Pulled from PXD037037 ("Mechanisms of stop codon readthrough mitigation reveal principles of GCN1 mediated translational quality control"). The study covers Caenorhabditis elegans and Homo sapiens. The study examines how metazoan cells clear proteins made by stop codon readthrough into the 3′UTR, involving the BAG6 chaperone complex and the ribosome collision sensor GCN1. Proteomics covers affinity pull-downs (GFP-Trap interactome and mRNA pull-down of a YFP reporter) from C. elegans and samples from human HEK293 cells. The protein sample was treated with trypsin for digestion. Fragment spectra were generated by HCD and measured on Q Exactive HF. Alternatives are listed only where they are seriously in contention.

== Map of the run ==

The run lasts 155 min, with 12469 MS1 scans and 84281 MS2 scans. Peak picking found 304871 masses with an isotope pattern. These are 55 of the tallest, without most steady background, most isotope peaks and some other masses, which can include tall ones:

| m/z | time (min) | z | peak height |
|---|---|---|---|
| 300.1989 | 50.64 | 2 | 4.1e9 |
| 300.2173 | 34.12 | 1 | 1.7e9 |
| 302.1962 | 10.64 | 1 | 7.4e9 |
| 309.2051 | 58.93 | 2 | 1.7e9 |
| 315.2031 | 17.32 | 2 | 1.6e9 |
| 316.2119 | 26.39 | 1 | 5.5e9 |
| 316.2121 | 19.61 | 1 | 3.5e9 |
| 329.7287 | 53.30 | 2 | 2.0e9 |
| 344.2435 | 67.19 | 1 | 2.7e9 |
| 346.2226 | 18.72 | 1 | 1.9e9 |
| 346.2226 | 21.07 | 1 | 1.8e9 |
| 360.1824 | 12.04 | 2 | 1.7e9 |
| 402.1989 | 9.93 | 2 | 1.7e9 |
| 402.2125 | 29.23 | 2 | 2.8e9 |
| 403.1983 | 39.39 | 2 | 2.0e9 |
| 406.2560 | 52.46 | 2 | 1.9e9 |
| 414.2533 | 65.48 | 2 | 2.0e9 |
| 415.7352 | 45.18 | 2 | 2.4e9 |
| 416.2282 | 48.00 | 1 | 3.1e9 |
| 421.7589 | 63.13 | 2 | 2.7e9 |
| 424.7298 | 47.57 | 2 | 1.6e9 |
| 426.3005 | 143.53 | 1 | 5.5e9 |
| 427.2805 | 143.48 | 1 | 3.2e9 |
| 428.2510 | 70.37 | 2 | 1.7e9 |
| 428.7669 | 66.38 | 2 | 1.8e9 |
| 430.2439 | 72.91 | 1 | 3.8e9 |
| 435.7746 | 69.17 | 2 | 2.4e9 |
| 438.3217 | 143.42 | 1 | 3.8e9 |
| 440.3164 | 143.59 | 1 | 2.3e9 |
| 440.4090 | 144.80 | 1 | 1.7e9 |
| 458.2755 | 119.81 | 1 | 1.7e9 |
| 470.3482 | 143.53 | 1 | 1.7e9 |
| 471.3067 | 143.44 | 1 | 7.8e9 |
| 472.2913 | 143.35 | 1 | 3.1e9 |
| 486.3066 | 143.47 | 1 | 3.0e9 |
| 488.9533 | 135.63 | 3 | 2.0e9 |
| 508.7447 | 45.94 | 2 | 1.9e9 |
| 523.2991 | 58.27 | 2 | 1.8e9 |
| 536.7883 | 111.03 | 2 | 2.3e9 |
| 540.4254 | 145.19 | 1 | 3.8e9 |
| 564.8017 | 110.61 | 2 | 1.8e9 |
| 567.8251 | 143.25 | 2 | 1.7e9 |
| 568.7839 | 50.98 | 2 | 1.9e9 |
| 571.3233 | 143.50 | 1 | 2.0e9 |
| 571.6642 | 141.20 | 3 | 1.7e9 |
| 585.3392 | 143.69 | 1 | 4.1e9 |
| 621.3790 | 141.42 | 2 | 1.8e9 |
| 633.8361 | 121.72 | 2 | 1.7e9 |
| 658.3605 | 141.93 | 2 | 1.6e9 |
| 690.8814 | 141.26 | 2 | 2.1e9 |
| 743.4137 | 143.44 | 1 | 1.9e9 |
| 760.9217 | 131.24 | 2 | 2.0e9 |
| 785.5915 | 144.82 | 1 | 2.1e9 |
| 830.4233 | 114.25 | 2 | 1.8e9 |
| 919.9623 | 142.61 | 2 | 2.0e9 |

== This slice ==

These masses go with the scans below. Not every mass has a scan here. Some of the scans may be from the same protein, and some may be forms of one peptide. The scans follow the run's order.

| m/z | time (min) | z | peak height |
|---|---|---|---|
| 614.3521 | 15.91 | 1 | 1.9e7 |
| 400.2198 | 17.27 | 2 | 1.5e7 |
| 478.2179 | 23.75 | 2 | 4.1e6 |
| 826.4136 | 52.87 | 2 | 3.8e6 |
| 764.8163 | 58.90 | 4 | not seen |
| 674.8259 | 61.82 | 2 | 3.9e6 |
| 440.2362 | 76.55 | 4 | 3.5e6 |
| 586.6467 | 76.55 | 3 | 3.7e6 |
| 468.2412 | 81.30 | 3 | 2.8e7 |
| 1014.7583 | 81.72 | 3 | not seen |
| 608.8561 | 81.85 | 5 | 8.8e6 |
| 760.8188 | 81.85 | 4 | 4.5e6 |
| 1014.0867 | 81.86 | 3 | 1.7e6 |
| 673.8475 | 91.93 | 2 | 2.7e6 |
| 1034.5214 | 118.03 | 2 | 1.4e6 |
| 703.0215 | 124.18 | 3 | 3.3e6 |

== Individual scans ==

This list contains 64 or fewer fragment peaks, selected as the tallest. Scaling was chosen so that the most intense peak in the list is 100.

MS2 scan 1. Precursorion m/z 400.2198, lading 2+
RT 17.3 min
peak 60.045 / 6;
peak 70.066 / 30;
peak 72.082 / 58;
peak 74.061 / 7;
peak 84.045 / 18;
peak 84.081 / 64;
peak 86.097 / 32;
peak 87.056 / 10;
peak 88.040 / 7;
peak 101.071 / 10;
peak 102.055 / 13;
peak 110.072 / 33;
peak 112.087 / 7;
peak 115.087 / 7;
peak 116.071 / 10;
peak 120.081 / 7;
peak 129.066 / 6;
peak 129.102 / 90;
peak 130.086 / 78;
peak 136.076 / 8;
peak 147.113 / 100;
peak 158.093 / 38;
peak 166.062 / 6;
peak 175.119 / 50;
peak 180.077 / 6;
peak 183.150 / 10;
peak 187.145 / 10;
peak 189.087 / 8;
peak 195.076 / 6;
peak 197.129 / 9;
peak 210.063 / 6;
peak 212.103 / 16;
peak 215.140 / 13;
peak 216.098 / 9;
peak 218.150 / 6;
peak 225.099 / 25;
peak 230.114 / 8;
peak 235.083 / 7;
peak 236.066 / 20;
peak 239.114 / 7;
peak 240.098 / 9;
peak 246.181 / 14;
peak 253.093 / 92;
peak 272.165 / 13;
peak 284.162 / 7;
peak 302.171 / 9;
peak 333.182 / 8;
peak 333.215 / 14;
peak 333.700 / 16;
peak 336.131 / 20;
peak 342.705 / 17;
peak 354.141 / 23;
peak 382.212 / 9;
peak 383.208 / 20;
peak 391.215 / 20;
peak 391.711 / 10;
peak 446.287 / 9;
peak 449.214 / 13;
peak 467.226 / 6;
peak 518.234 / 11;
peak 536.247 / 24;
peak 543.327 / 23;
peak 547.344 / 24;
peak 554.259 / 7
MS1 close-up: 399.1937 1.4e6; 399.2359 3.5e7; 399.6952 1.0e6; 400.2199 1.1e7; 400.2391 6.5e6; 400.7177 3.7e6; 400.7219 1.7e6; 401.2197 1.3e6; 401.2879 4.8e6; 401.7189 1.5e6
Proposed peptide: DHTISVK
Match probability: 99%
Peak annotations:
147.113  y1
246.181  y2
333.215  y3
547.344  y5
342.705  y6²⁺
253.093  b2
354.141  b3
467.226  b4
554.259  b5
129.102  y1-H2O
130.086  y1-NH3
215.140  y4-NH3²⁺
333.700  y6-H2O²⁺
235.083  b2-H2O
336.131  b3-H2O
449.214  b4-H2O
536.247  b5-H2O
88.040  a1
225.099  a2
391.215  precursor-H2O²⁺
239.114  int(HT)
284.162  int(TIS-H2O)
302.171  int(TIS)
60.045  immonium S
72.082  immonium V
74.061  immonium T
84.081  immonium K-NH3
86.097  immonium L/I
110.072  immonium H

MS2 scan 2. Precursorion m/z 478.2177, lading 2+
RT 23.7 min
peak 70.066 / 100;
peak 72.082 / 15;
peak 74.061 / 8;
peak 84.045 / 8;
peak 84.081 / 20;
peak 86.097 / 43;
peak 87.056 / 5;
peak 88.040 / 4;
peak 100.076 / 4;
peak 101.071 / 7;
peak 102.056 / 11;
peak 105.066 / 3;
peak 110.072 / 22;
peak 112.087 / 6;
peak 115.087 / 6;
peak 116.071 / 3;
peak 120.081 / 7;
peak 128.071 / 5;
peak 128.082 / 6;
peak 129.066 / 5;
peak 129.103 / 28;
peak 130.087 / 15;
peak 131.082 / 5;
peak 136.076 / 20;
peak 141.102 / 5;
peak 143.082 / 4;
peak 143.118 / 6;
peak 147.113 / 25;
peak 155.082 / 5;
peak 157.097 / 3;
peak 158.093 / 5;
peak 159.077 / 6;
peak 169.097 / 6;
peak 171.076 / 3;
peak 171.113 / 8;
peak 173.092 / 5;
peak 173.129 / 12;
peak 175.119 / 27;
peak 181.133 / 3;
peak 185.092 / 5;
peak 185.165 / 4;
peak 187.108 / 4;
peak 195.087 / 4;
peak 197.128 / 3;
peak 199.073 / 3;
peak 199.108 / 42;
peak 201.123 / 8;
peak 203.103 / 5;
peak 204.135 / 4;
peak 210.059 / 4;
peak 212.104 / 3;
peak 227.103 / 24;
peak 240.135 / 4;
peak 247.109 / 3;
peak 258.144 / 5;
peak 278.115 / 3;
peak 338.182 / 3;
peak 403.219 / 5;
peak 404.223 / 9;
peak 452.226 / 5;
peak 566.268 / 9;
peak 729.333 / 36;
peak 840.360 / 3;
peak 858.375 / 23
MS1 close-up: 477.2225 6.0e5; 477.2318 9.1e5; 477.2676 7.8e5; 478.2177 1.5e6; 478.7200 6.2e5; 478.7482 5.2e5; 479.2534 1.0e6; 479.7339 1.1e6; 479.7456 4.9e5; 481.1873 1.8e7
Proposed peptide: PEYNNYR
Match probability: 99%
Peak annotations:
175.119  y1
338.182  y2
452.226  y3
566.268  y4
729.333  y5
858.375  y6
227.103  b2
158.093  y1-NH3
840.360  y6-H2O
199.108  a2
278.115  int(YN)
70.066  immonium P
84.045  immonium E-H2O
87.056  immonium N
102.056  immonium E
112.087  immonium R-NH3
136.076  immonium Y

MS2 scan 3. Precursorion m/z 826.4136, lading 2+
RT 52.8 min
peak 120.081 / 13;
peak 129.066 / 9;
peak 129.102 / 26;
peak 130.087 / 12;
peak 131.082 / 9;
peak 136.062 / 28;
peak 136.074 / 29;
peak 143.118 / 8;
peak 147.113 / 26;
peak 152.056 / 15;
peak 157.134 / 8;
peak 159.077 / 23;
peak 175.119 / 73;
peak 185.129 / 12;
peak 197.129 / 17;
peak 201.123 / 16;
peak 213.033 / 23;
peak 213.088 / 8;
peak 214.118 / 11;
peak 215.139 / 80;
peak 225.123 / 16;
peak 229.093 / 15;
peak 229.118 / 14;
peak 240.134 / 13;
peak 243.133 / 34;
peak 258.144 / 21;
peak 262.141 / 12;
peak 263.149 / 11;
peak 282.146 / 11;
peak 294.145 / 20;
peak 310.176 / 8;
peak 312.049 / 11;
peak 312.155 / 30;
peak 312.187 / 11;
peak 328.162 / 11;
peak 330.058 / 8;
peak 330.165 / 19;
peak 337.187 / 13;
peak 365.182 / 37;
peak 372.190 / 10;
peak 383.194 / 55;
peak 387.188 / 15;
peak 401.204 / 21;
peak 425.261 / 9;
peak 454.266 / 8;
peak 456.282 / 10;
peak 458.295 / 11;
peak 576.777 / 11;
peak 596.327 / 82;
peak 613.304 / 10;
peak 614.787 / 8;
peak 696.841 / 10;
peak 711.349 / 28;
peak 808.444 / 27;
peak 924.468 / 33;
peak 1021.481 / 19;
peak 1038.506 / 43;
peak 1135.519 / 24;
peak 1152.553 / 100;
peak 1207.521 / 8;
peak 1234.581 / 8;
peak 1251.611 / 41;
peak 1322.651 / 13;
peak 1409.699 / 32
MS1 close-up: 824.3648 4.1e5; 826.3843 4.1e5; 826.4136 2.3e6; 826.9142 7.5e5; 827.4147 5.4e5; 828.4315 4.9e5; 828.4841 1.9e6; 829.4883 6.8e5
Proposed peptide: EISAVNNVNDGNLHR
Match probability: 99%
Peak annotations:
175.119  y1
425.261  y3
596.327  y5
711.349  y6
924.468  y8
1038.506  y9
1152.553  y10
576.777  y10²⁺
1251.611  y11
1322.651  y12
1409.699  y13
243.133  b2
330.165  b3
401.204  b4
1021.481  y9-NH3
1135.519  y10-NH3
1234.581  y11-NH3
696.841  y13-NH3²⁺
225.123  b2-H2O
312.155  b3-H2O
383.194  b4-H2O
215.139  a2
131.082  int(SA-CO)
159.077  int(SA)
201.123  int(IS)
214.118  int(VN)
229.093  int(NN)
240.134  int(SAV-H2O)
258.144  int(SAV)
328.162  int(VNN)
372.190  int(SAVN)

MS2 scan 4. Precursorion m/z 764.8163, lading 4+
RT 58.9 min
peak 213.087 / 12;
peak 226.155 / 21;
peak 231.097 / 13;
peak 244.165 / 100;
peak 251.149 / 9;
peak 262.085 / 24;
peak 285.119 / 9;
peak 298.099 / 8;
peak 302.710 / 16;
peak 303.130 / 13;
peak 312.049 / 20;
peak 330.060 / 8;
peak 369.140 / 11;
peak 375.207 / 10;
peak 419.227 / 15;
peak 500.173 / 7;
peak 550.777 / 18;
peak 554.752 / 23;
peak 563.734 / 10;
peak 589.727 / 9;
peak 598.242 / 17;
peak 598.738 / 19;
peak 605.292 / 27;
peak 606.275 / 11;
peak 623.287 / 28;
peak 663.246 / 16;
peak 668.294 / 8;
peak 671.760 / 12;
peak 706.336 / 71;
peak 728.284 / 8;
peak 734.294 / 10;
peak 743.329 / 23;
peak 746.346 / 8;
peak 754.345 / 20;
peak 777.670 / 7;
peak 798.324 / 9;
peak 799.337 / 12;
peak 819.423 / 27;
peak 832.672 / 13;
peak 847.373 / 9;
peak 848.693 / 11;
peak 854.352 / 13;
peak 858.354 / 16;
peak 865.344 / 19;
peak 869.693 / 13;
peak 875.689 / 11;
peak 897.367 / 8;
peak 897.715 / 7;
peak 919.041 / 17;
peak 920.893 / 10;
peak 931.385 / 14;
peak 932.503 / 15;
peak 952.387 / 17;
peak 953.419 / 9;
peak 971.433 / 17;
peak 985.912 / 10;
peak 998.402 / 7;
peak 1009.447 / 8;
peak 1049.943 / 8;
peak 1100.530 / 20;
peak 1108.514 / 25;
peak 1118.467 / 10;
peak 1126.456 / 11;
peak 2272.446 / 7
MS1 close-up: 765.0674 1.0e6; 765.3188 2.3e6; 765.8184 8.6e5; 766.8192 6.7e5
Proposed peptide: SNTEETC(cam)HQEM(ox)ADYVHHLDHC(cam)AMPK
Match probability: 99%
Peak annotations:
244.165  y2
375.207  y3
606.275  y5
743.329  y6
858.354  y7
971.433  y8
1108.514  y9
554.752  y9²⁺
623.287  y10²⁺
754.345  y12²⁺
847.373  y14²⁺
920.893  y15²⁺
832.672  y20³⁺
875.689  y21³⁺
952.387  y23³⁺
303.130  b3
226.155  y2-H2O
953.419  y8-H2O
285.119  b3-H2O
500.173  int(HC(cam)AM)

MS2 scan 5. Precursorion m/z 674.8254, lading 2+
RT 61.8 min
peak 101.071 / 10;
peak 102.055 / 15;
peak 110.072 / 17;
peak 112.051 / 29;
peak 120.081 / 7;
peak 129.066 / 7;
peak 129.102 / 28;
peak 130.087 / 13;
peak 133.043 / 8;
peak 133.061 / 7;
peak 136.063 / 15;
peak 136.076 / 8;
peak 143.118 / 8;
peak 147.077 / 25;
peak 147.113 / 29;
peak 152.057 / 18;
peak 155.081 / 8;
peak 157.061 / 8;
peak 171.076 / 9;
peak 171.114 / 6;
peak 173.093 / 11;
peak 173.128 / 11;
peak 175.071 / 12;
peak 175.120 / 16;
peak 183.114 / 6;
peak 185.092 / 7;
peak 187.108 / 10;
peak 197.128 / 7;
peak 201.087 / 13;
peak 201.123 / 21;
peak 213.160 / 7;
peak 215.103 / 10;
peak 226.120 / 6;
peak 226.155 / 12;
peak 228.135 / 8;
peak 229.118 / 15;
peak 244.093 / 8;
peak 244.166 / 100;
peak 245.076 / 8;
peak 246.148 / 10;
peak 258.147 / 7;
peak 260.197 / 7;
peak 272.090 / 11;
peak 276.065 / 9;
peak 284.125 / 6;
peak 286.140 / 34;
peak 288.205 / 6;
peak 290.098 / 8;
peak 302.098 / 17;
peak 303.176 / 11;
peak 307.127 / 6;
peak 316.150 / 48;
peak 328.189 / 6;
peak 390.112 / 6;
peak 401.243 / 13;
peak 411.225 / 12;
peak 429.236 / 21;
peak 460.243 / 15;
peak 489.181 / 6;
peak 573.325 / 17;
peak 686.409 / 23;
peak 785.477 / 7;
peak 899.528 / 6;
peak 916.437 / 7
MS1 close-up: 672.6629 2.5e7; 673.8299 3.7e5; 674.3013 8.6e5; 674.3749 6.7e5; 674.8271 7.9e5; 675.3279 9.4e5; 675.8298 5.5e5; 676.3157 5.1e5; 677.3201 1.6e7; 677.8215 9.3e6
Proposed peptide: SSDC(cam)NVIITDPK
Match probability: 99%
Peak annotations:
147.113  y1
244.166  y2
460.243  y4
573.325  y5
686.409  y6
785.477  y7
899.528  y8
175.071  b2
290.098  b3
129.102  y1-H2O
130.087  y1-NH3
226.155  y2-H2O
157.061  b2-H2O
272.090  b3-H2O
147.077  a2
133.043  immonium C(cam)

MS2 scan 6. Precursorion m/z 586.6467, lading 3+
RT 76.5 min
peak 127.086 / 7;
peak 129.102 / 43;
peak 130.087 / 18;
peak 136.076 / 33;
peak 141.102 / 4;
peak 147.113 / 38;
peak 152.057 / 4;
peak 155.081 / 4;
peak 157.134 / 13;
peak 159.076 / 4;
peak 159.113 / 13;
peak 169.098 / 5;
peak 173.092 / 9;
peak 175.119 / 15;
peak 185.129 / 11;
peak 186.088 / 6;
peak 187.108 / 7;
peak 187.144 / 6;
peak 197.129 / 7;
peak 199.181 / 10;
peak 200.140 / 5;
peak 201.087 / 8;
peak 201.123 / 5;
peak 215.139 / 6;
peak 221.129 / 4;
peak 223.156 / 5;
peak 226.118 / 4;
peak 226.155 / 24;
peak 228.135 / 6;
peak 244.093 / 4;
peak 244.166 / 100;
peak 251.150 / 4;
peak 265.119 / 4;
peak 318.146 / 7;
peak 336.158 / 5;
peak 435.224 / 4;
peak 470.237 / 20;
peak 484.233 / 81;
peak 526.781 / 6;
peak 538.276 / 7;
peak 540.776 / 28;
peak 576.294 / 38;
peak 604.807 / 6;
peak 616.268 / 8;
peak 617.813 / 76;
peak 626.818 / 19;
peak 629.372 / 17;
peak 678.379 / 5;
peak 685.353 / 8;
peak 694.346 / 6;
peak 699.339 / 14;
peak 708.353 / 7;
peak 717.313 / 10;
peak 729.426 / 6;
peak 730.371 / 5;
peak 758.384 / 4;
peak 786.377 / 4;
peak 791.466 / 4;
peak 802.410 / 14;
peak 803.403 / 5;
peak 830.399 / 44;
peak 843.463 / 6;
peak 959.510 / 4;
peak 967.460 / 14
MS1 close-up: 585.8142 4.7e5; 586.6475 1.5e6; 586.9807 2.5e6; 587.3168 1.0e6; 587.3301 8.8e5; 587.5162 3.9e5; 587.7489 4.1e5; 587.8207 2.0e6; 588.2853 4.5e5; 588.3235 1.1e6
Proposed peptide: SRENETLHIATYVPK
Match probability: 99%
Peak annotations:
147.113  y1
244.166  y2
678.379  y6
791.466  y7
616.268  b5
717.313  b6
830.399  b7
967.460  b8
484.233  b8²⁺
540.776  b9²⁺
576.294  b10²⁺
626.818  b11²⁺
708.353  b12²⁺
129.102  y1-H2O
130.087  y1-NH3
226.155  y2-H2O
617.813  b11-H2O²⁺
699.339  b12-H2O²⁺
802.410  a7
155.081  int(AT-H2O)
157.134  int(IA-CO)
173.092  int(AT)
185.129  int(IA)
187.144  int(TL-CO)
197.129  int(VP)
215.139  int(TL)
223.156  int(LH-CO)
244.093  int(EN)
251.150  int(LH)
265.119  int(TY)
318.146  int(ATY-H2O)
336.158  int(ATY)
435.224  int(ATYV)
136.076  immonium Y

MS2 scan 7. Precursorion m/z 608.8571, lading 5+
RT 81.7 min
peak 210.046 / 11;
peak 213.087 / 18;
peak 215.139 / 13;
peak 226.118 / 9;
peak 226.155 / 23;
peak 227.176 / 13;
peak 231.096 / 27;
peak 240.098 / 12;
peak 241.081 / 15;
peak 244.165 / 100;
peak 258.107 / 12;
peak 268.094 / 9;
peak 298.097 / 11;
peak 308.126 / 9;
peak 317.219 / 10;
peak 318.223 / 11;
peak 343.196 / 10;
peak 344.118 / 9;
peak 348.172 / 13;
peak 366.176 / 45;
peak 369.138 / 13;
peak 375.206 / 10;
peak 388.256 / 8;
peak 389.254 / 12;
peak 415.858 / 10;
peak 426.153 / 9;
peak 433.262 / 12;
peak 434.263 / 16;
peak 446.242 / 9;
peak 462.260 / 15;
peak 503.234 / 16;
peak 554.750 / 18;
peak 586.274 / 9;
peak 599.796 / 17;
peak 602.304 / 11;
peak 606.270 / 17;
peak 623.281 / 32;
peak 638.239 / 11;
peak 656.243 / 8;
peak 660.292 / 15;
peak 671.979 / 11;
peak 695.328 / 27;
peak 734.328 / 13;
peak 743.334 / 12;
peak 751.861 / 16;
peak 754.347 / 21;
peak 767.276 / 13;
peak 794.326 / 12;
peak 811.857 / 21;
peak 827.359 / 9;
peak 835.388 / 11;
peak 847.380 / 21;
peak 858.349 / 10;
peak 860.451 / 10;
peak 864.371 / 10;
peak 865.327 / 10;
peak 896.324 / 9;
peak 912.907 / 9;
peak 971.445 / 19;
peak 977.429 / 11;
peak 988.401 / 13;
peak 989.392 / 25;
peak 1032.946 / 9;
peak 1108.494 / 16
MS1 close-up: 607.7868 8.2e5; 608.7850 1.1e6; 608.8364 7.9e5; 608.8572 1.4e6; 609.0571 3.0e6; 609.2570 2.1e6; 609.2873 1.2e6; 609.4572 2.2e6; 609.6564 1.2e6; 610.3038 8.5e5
Relative to scan 4, the neutral mass is about 15.99 Da lighter. Recurring here: that scan's y6, y7, y8, y9, y9²⁺, y10²⁺, y12²⁺ and y14²⁺. Moved by the same mass, divided by the ion's charge: scan 4's y15²⁺ to 912.907, y20³⁺ to 827.359.
Proposed peptide: SNTEETC(cam)HQEMADYVHHLDHC(cam)AMPK
Match probability: 99%
Peak annotations:
244.165  y2
375.206  y3
446.242  y4
606.270  y5
743.334  y6
858.349  y7
971.445  y8
1108.494  y9
554.750  y9²⁺
623.281  y10²⁺
415.858  y10³⁺
754.347  y12²⁺
503.234  y12³⁺
811.857  y13²⁺
847.380  y14²⁺
912.907  y15²⁺
977.429  y16²⁺
827.359  y20³⁺
767.276  b13²⁺
226.155  y2-H2O
1032.946  y17-NH3²⁺
366.176  int(HLD)
426.153  int(C(cam)HQ)

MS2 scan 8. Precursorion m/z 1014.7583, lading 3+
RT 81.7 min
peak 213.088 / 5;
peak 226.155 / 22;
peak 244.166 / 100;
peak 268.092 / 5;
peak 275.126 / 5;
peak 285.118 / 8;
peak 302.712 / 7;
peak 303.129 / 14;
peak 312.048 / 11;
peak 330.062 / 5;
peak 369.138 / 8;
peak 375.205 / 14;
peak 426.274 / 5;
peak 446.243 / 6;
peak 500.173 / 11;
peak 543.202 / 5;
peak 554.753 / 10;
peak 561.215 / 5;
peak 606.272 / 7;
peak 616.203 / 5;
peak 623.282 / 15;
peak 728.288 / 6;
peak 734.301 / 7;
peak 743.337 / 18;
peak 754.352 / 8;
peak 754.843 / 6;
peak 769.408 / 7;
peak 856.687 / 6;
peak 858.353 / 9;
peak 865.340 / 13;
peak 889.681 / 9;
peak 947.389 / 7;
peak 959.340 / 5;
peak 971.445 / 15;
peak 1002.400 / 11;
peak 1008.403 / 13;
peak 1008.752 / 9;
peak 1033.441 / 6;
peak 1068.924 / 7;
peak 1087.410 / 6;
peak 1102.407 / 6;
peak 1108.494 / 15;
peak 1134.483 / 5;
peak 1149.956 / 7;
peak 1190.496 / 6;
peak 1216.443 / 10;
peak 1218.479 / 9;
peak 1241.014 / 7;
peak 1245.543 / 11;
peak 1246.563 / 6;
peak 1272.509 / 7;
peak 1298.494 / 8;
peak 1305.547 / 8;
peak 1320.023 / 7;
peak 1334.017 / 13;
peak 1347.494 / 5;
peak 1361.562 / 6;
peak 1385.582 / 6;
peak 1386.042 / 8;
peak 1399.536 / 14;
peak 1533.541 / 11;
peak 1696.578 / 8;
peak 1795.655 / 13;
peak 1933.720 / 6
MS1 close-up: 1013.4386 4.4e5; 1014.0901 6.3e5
Proposed peptide: SNTEETC(cam)HQEMADYVHHLDHC(cam)AMPK at M+2
Match probability: 95%
Peak annotations:
244.166  y2
375.205  y3
446.243  y4
606.272  y5
743.337  y6
858.353  y7
971.445  y8
1108.494  y9
554.753  y9²⁺
1245.543  y10
623.282  y10²⁺
754.352  y12²⁺
303.129  b3
561.215  b5
959.340  b8
1087.410  b9
1216.443  b10
1347.494  b11
1533.541  b13
1795.655  b15
226.155  y2-H2O
285.118  b3-H2O
543.202  b5-H2O
1008.403  precursor-NH3³⁺
275.126  int(HH)
500.173  int(HC(cam)AM)

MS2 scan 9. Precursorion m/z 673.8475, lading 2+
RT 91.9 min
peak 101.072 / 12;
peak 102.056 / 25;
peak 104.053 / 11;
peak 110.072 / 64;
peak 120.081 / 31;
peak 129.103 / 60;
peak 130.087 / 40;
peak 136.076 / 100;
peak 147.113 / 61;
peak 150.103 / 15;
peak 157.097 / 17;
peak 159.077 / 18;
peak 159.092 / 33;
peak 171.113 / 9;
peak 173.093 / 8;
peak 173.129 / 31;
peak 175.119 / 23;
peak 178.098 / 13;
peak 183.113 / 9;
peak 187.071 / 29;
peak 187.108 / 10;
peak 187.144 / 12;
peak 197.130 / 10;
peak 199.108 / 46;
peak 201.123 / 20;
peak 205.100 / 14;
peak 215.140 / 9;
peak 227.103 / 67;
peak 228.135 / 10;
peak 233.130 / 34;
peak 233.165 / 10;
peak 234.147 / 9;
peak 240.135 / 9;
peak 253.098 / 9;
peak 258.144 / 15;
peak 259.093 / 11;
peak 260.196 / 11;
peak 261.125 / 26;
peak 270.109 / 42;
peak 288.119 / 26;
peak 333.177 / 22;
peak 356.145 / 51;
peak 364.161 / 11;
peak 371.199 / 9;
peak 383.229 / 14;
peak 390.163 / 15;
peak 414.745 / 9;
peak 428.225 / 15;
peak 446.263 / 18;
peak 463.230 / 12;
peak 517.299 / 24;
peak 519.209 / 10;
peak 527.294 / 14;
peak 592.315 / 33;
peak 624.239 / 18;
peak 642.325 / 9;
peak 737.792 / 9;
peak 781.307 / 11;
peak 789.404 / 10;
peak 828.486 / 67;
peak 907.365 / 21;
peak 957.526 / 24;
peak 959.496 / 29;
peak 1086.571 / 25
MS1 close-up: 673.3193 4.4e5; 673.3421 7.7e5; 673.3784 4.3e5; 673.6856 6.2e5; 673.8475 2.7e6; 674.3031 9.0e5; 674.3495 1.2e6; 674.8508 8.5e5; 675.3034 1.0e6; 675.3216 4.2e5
Proposed peptide: YPEEPTIALGEK
Match probability: 99%
Peak annotations:
147.113  y1
333.177  y3
446.263  y4
517.299  y5
828.486  y8
414.745  y8²⁺
957.526  y9
1086.571  y10
592.315  y11²⁺
261.125  b2
390.163  b3
519.209  b4
129.103  y1-H2O
130.087  y1-NH3
258.144  y2-H2O
233.130  a2
356.145  int(PEE)
383.229  int(PTIA)
102.056  immonium E
136.076  immonium Y
Another precursor seems to contribute: DATVGFLDVGHSK (2+), giving b2 187.071, y2 234.147, b3 288.119, y4 428.225, y5 527.294, y6 642.325, y9 959.496

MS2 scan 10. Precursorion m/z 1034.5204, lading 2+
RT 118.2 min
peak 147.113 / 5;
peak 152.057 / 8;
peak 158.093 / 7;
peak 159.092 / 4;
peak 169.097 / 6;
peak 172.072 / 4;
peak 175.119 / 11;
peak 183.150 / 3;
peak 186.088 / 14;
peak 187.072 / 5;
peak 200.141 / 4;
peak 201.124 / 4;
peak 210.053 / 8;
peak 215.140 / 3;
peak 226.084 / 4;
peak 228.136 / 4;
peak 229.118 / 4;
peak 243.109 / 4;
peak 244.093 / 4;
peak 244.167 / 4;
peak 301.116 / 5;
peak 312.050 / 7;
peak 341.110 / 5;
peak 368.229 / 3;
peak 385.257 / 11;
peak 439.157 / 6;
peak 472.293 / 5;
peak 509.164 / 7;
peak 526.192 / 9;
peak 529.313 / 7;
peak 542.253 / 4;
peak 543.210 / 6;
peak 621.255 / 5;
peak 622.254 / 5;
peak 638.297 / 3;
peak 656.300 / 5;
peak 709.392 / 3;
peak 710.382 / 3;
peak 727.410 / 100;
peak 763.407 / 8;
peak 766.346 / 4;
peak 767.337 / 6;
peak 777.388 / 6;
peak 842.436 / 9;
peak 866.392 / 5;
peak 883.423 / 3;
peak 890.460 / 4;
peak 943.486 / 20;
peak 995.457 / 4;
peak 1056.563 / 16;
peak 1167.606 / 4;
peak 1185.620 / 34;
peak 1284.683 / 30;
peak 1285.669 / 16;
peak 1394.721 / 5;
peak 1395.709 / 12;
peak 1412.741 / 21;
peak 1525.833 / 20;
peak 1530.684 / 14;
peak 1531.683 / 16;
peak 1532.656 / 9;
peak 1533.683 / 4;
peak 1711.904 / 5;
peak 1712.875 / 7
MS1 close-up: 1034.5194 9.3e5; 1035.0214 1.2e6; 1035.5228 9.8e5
Proposed peptide: NAGNGELQVEITDPTGSPLR
Match probability: 99%
Peak annotations:
175.119  y1
385.257  y3
472.293  y4
529.313  y5
727.410  y7
842.436  y8
943.486  y9
1056.563  y10
1185.620  y11
1284.683  y12
1412.741  y13
1525.833  y14
763.407  y14²⁺
1711.904  y16
186.088  b2
243.109  b3
543.210  b6
656.300  b7
883.423  b9
368.229  y3-NH3
709.392  y7-H2O
710.382  y7-NH3
1167.606  y11-H2O
1394.721  y13-H2O
1395.709  y13-NH3
226.084  b3-NH3
526.192  b6-NH3
638.297  b7-H2O
766.346  b8-H2O
767.337  b8-NH3
866.392  b9-NH3
995.457  b10-NH3
158.093  a2
172.072  int(GN)
187.072  int(GE)
200.141  int(QV-CO)
201.124  int(VE-CO)
215.140  int(IT)
228.136  int(QV)
229.118  int(VE)
301.116  int(NGE)

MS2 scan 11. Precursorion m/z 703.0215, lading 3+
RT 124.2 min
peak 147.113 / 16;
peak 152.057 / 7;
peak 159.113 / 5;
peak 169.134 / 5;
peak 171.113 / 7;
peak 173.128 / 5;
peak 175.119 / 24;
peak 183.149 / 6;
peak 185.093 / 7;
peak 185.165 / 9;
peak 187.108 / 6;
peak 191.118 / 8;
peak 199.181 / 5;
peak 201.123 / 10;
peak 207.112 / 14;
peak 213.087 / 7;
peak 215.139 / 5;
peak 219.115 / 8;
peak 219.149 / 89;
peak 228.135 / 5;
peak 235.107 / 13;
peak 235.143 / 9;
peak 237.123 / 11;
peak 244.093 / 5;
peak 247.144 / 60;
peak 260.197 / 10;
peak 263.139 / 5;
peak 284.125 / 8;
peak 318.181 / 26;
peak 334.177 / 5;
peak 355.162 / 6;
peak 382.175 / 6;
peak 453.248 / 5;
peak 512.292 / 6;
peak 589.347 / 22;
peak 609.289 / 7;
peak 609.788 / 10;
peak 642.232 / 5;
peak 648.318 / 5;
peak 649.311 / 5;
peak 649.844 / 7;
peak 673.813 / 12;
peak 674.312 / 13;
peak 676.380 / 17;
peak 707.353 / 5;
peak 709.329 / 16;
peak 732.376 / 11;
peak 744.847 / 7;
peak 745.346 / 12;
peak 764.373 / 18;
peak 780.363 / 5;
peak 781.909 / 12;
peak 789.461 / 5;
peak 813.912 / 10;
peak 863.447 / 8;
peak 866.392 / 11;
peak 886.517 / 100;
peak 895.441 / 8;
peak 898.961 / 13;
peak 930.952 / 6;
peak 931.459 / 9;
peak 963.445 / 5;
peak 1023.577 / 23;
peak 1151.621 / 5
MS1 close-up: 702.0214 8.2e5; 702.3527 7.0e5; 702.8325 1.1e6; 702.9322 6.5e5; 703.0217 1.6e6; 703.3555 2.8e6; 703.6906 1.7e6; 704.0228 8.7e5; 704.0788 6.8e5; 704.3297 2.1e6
Proposed peptide: VFAYVNDM(ox)QHPLSPFAVR
Match probability: 99%
Peak annotations:
175.119  y1
589.347  y5
676.380  y6
789.461  y7
886.517  y8
1023.577  y9
512.292  y9²⁺
649.844  y11²⁺
707.353  y12²⁺
764.373  y13²⁺
813.912  y14²⁺
895.441  y15²⁺
930.952  y16²⁺
247.144  b2
318.181  b3
732.376  y13-CH4SO²⁺
781.909  y14-CH4SO²⁺
863.447  y15-CH4SO²⁺
898.961  y16-CH4SO²⁺
219.149  a2
171.113  int(AV)
173.128  int(LS-CO)
185.093  int(SP)
191.118  int(FA-CO)
201.123  int(LS)
207.112  int(AY-CO)
219.115  int(FA)
235.107  int(AY)
235.143  int(YV-CO)
263.139  int(YV)
334.177  int(AYV)
382.175  int(FAY)
931.459  y16²⁺ iso1

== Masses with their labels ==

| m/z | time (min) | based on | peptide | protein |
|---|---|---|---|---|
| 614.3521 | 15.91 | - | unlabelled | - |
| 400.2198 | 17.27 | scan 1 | DHTISVK | fln-2 |
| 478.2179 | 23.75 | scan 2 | PEYNNYR | Uncharacterized protein (C9IY21) |
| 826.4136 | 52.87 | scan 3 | EISAVNNVNDGNLHR | Uncharacterized protein (C9IY21) |
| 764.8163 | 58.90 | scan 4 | SNTEETC(cam)HQEM(ox)ADYVHHLDHC(cam)AMPK | Cytochrome b-c1 complex subunit 6 (O45864) |
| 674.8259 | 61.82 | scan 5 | SSDC(cam)NVIITDPK | fln-2 |
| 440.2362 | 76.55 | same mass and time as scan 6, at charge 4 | SRENETLHIATYVPK | fln-2 |
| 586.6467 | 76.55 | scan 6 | SRENETLHIATYVPK | fln-2 |
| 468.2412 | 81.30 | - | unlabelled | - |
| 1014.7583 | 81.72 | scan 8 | SNTEETC(cam)HQEMADYVHHLDHC(cam)AMPK at M+2 | Cytochrome b-c1 complex subunit 6 (O45864) |
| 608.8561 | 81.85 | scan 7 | SNTEETC(cam)HQEMADYVHHLDHC(cam)AMPK | Cytochrome b-c1 complex subunit 6 (O45864) |
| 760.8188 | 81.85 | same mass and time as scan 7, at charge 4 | SNTEETC(cam)HQEMADYVHHLDHC(cam)AMPK | Cytochrome b-c1 complex subunit 6 (O45864) |
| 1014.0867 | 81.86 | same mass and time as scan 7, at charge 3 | SNTEETC(cam)HQEMADYVHHLDHC(cam)AMPK | Cytochrome b-c1 complex subunit 6 (O45864) |
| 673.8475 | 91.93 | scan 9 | YPEEPTIALGEK | fln-2 |
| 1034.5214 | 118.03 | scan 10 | NAGNGELQVEITDPTGSPLR | fln-2 |
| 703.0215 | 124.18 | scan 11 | VFAYVNDM(ox)QHPLSPFAVR | fln-2 |

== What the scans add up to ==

- Scans 1, 5, 6, 9, 10 and 11: 6 peptides of Calponin-homology (CH) domain-containing protein (fln-2, A0A4V0IK09). These scans cover residues 1573-1584, 1900-1917, 2305-2319, 2412-2418, 2520-2531 and 2608-2627 of its 3257 residues.
- Scans 2 and 3: 2 peptides of Uncharacterized protein (CELE_ZK1058.9, C9IY21). These scans cover residues 90-96 and 143-157 of its 312 residues.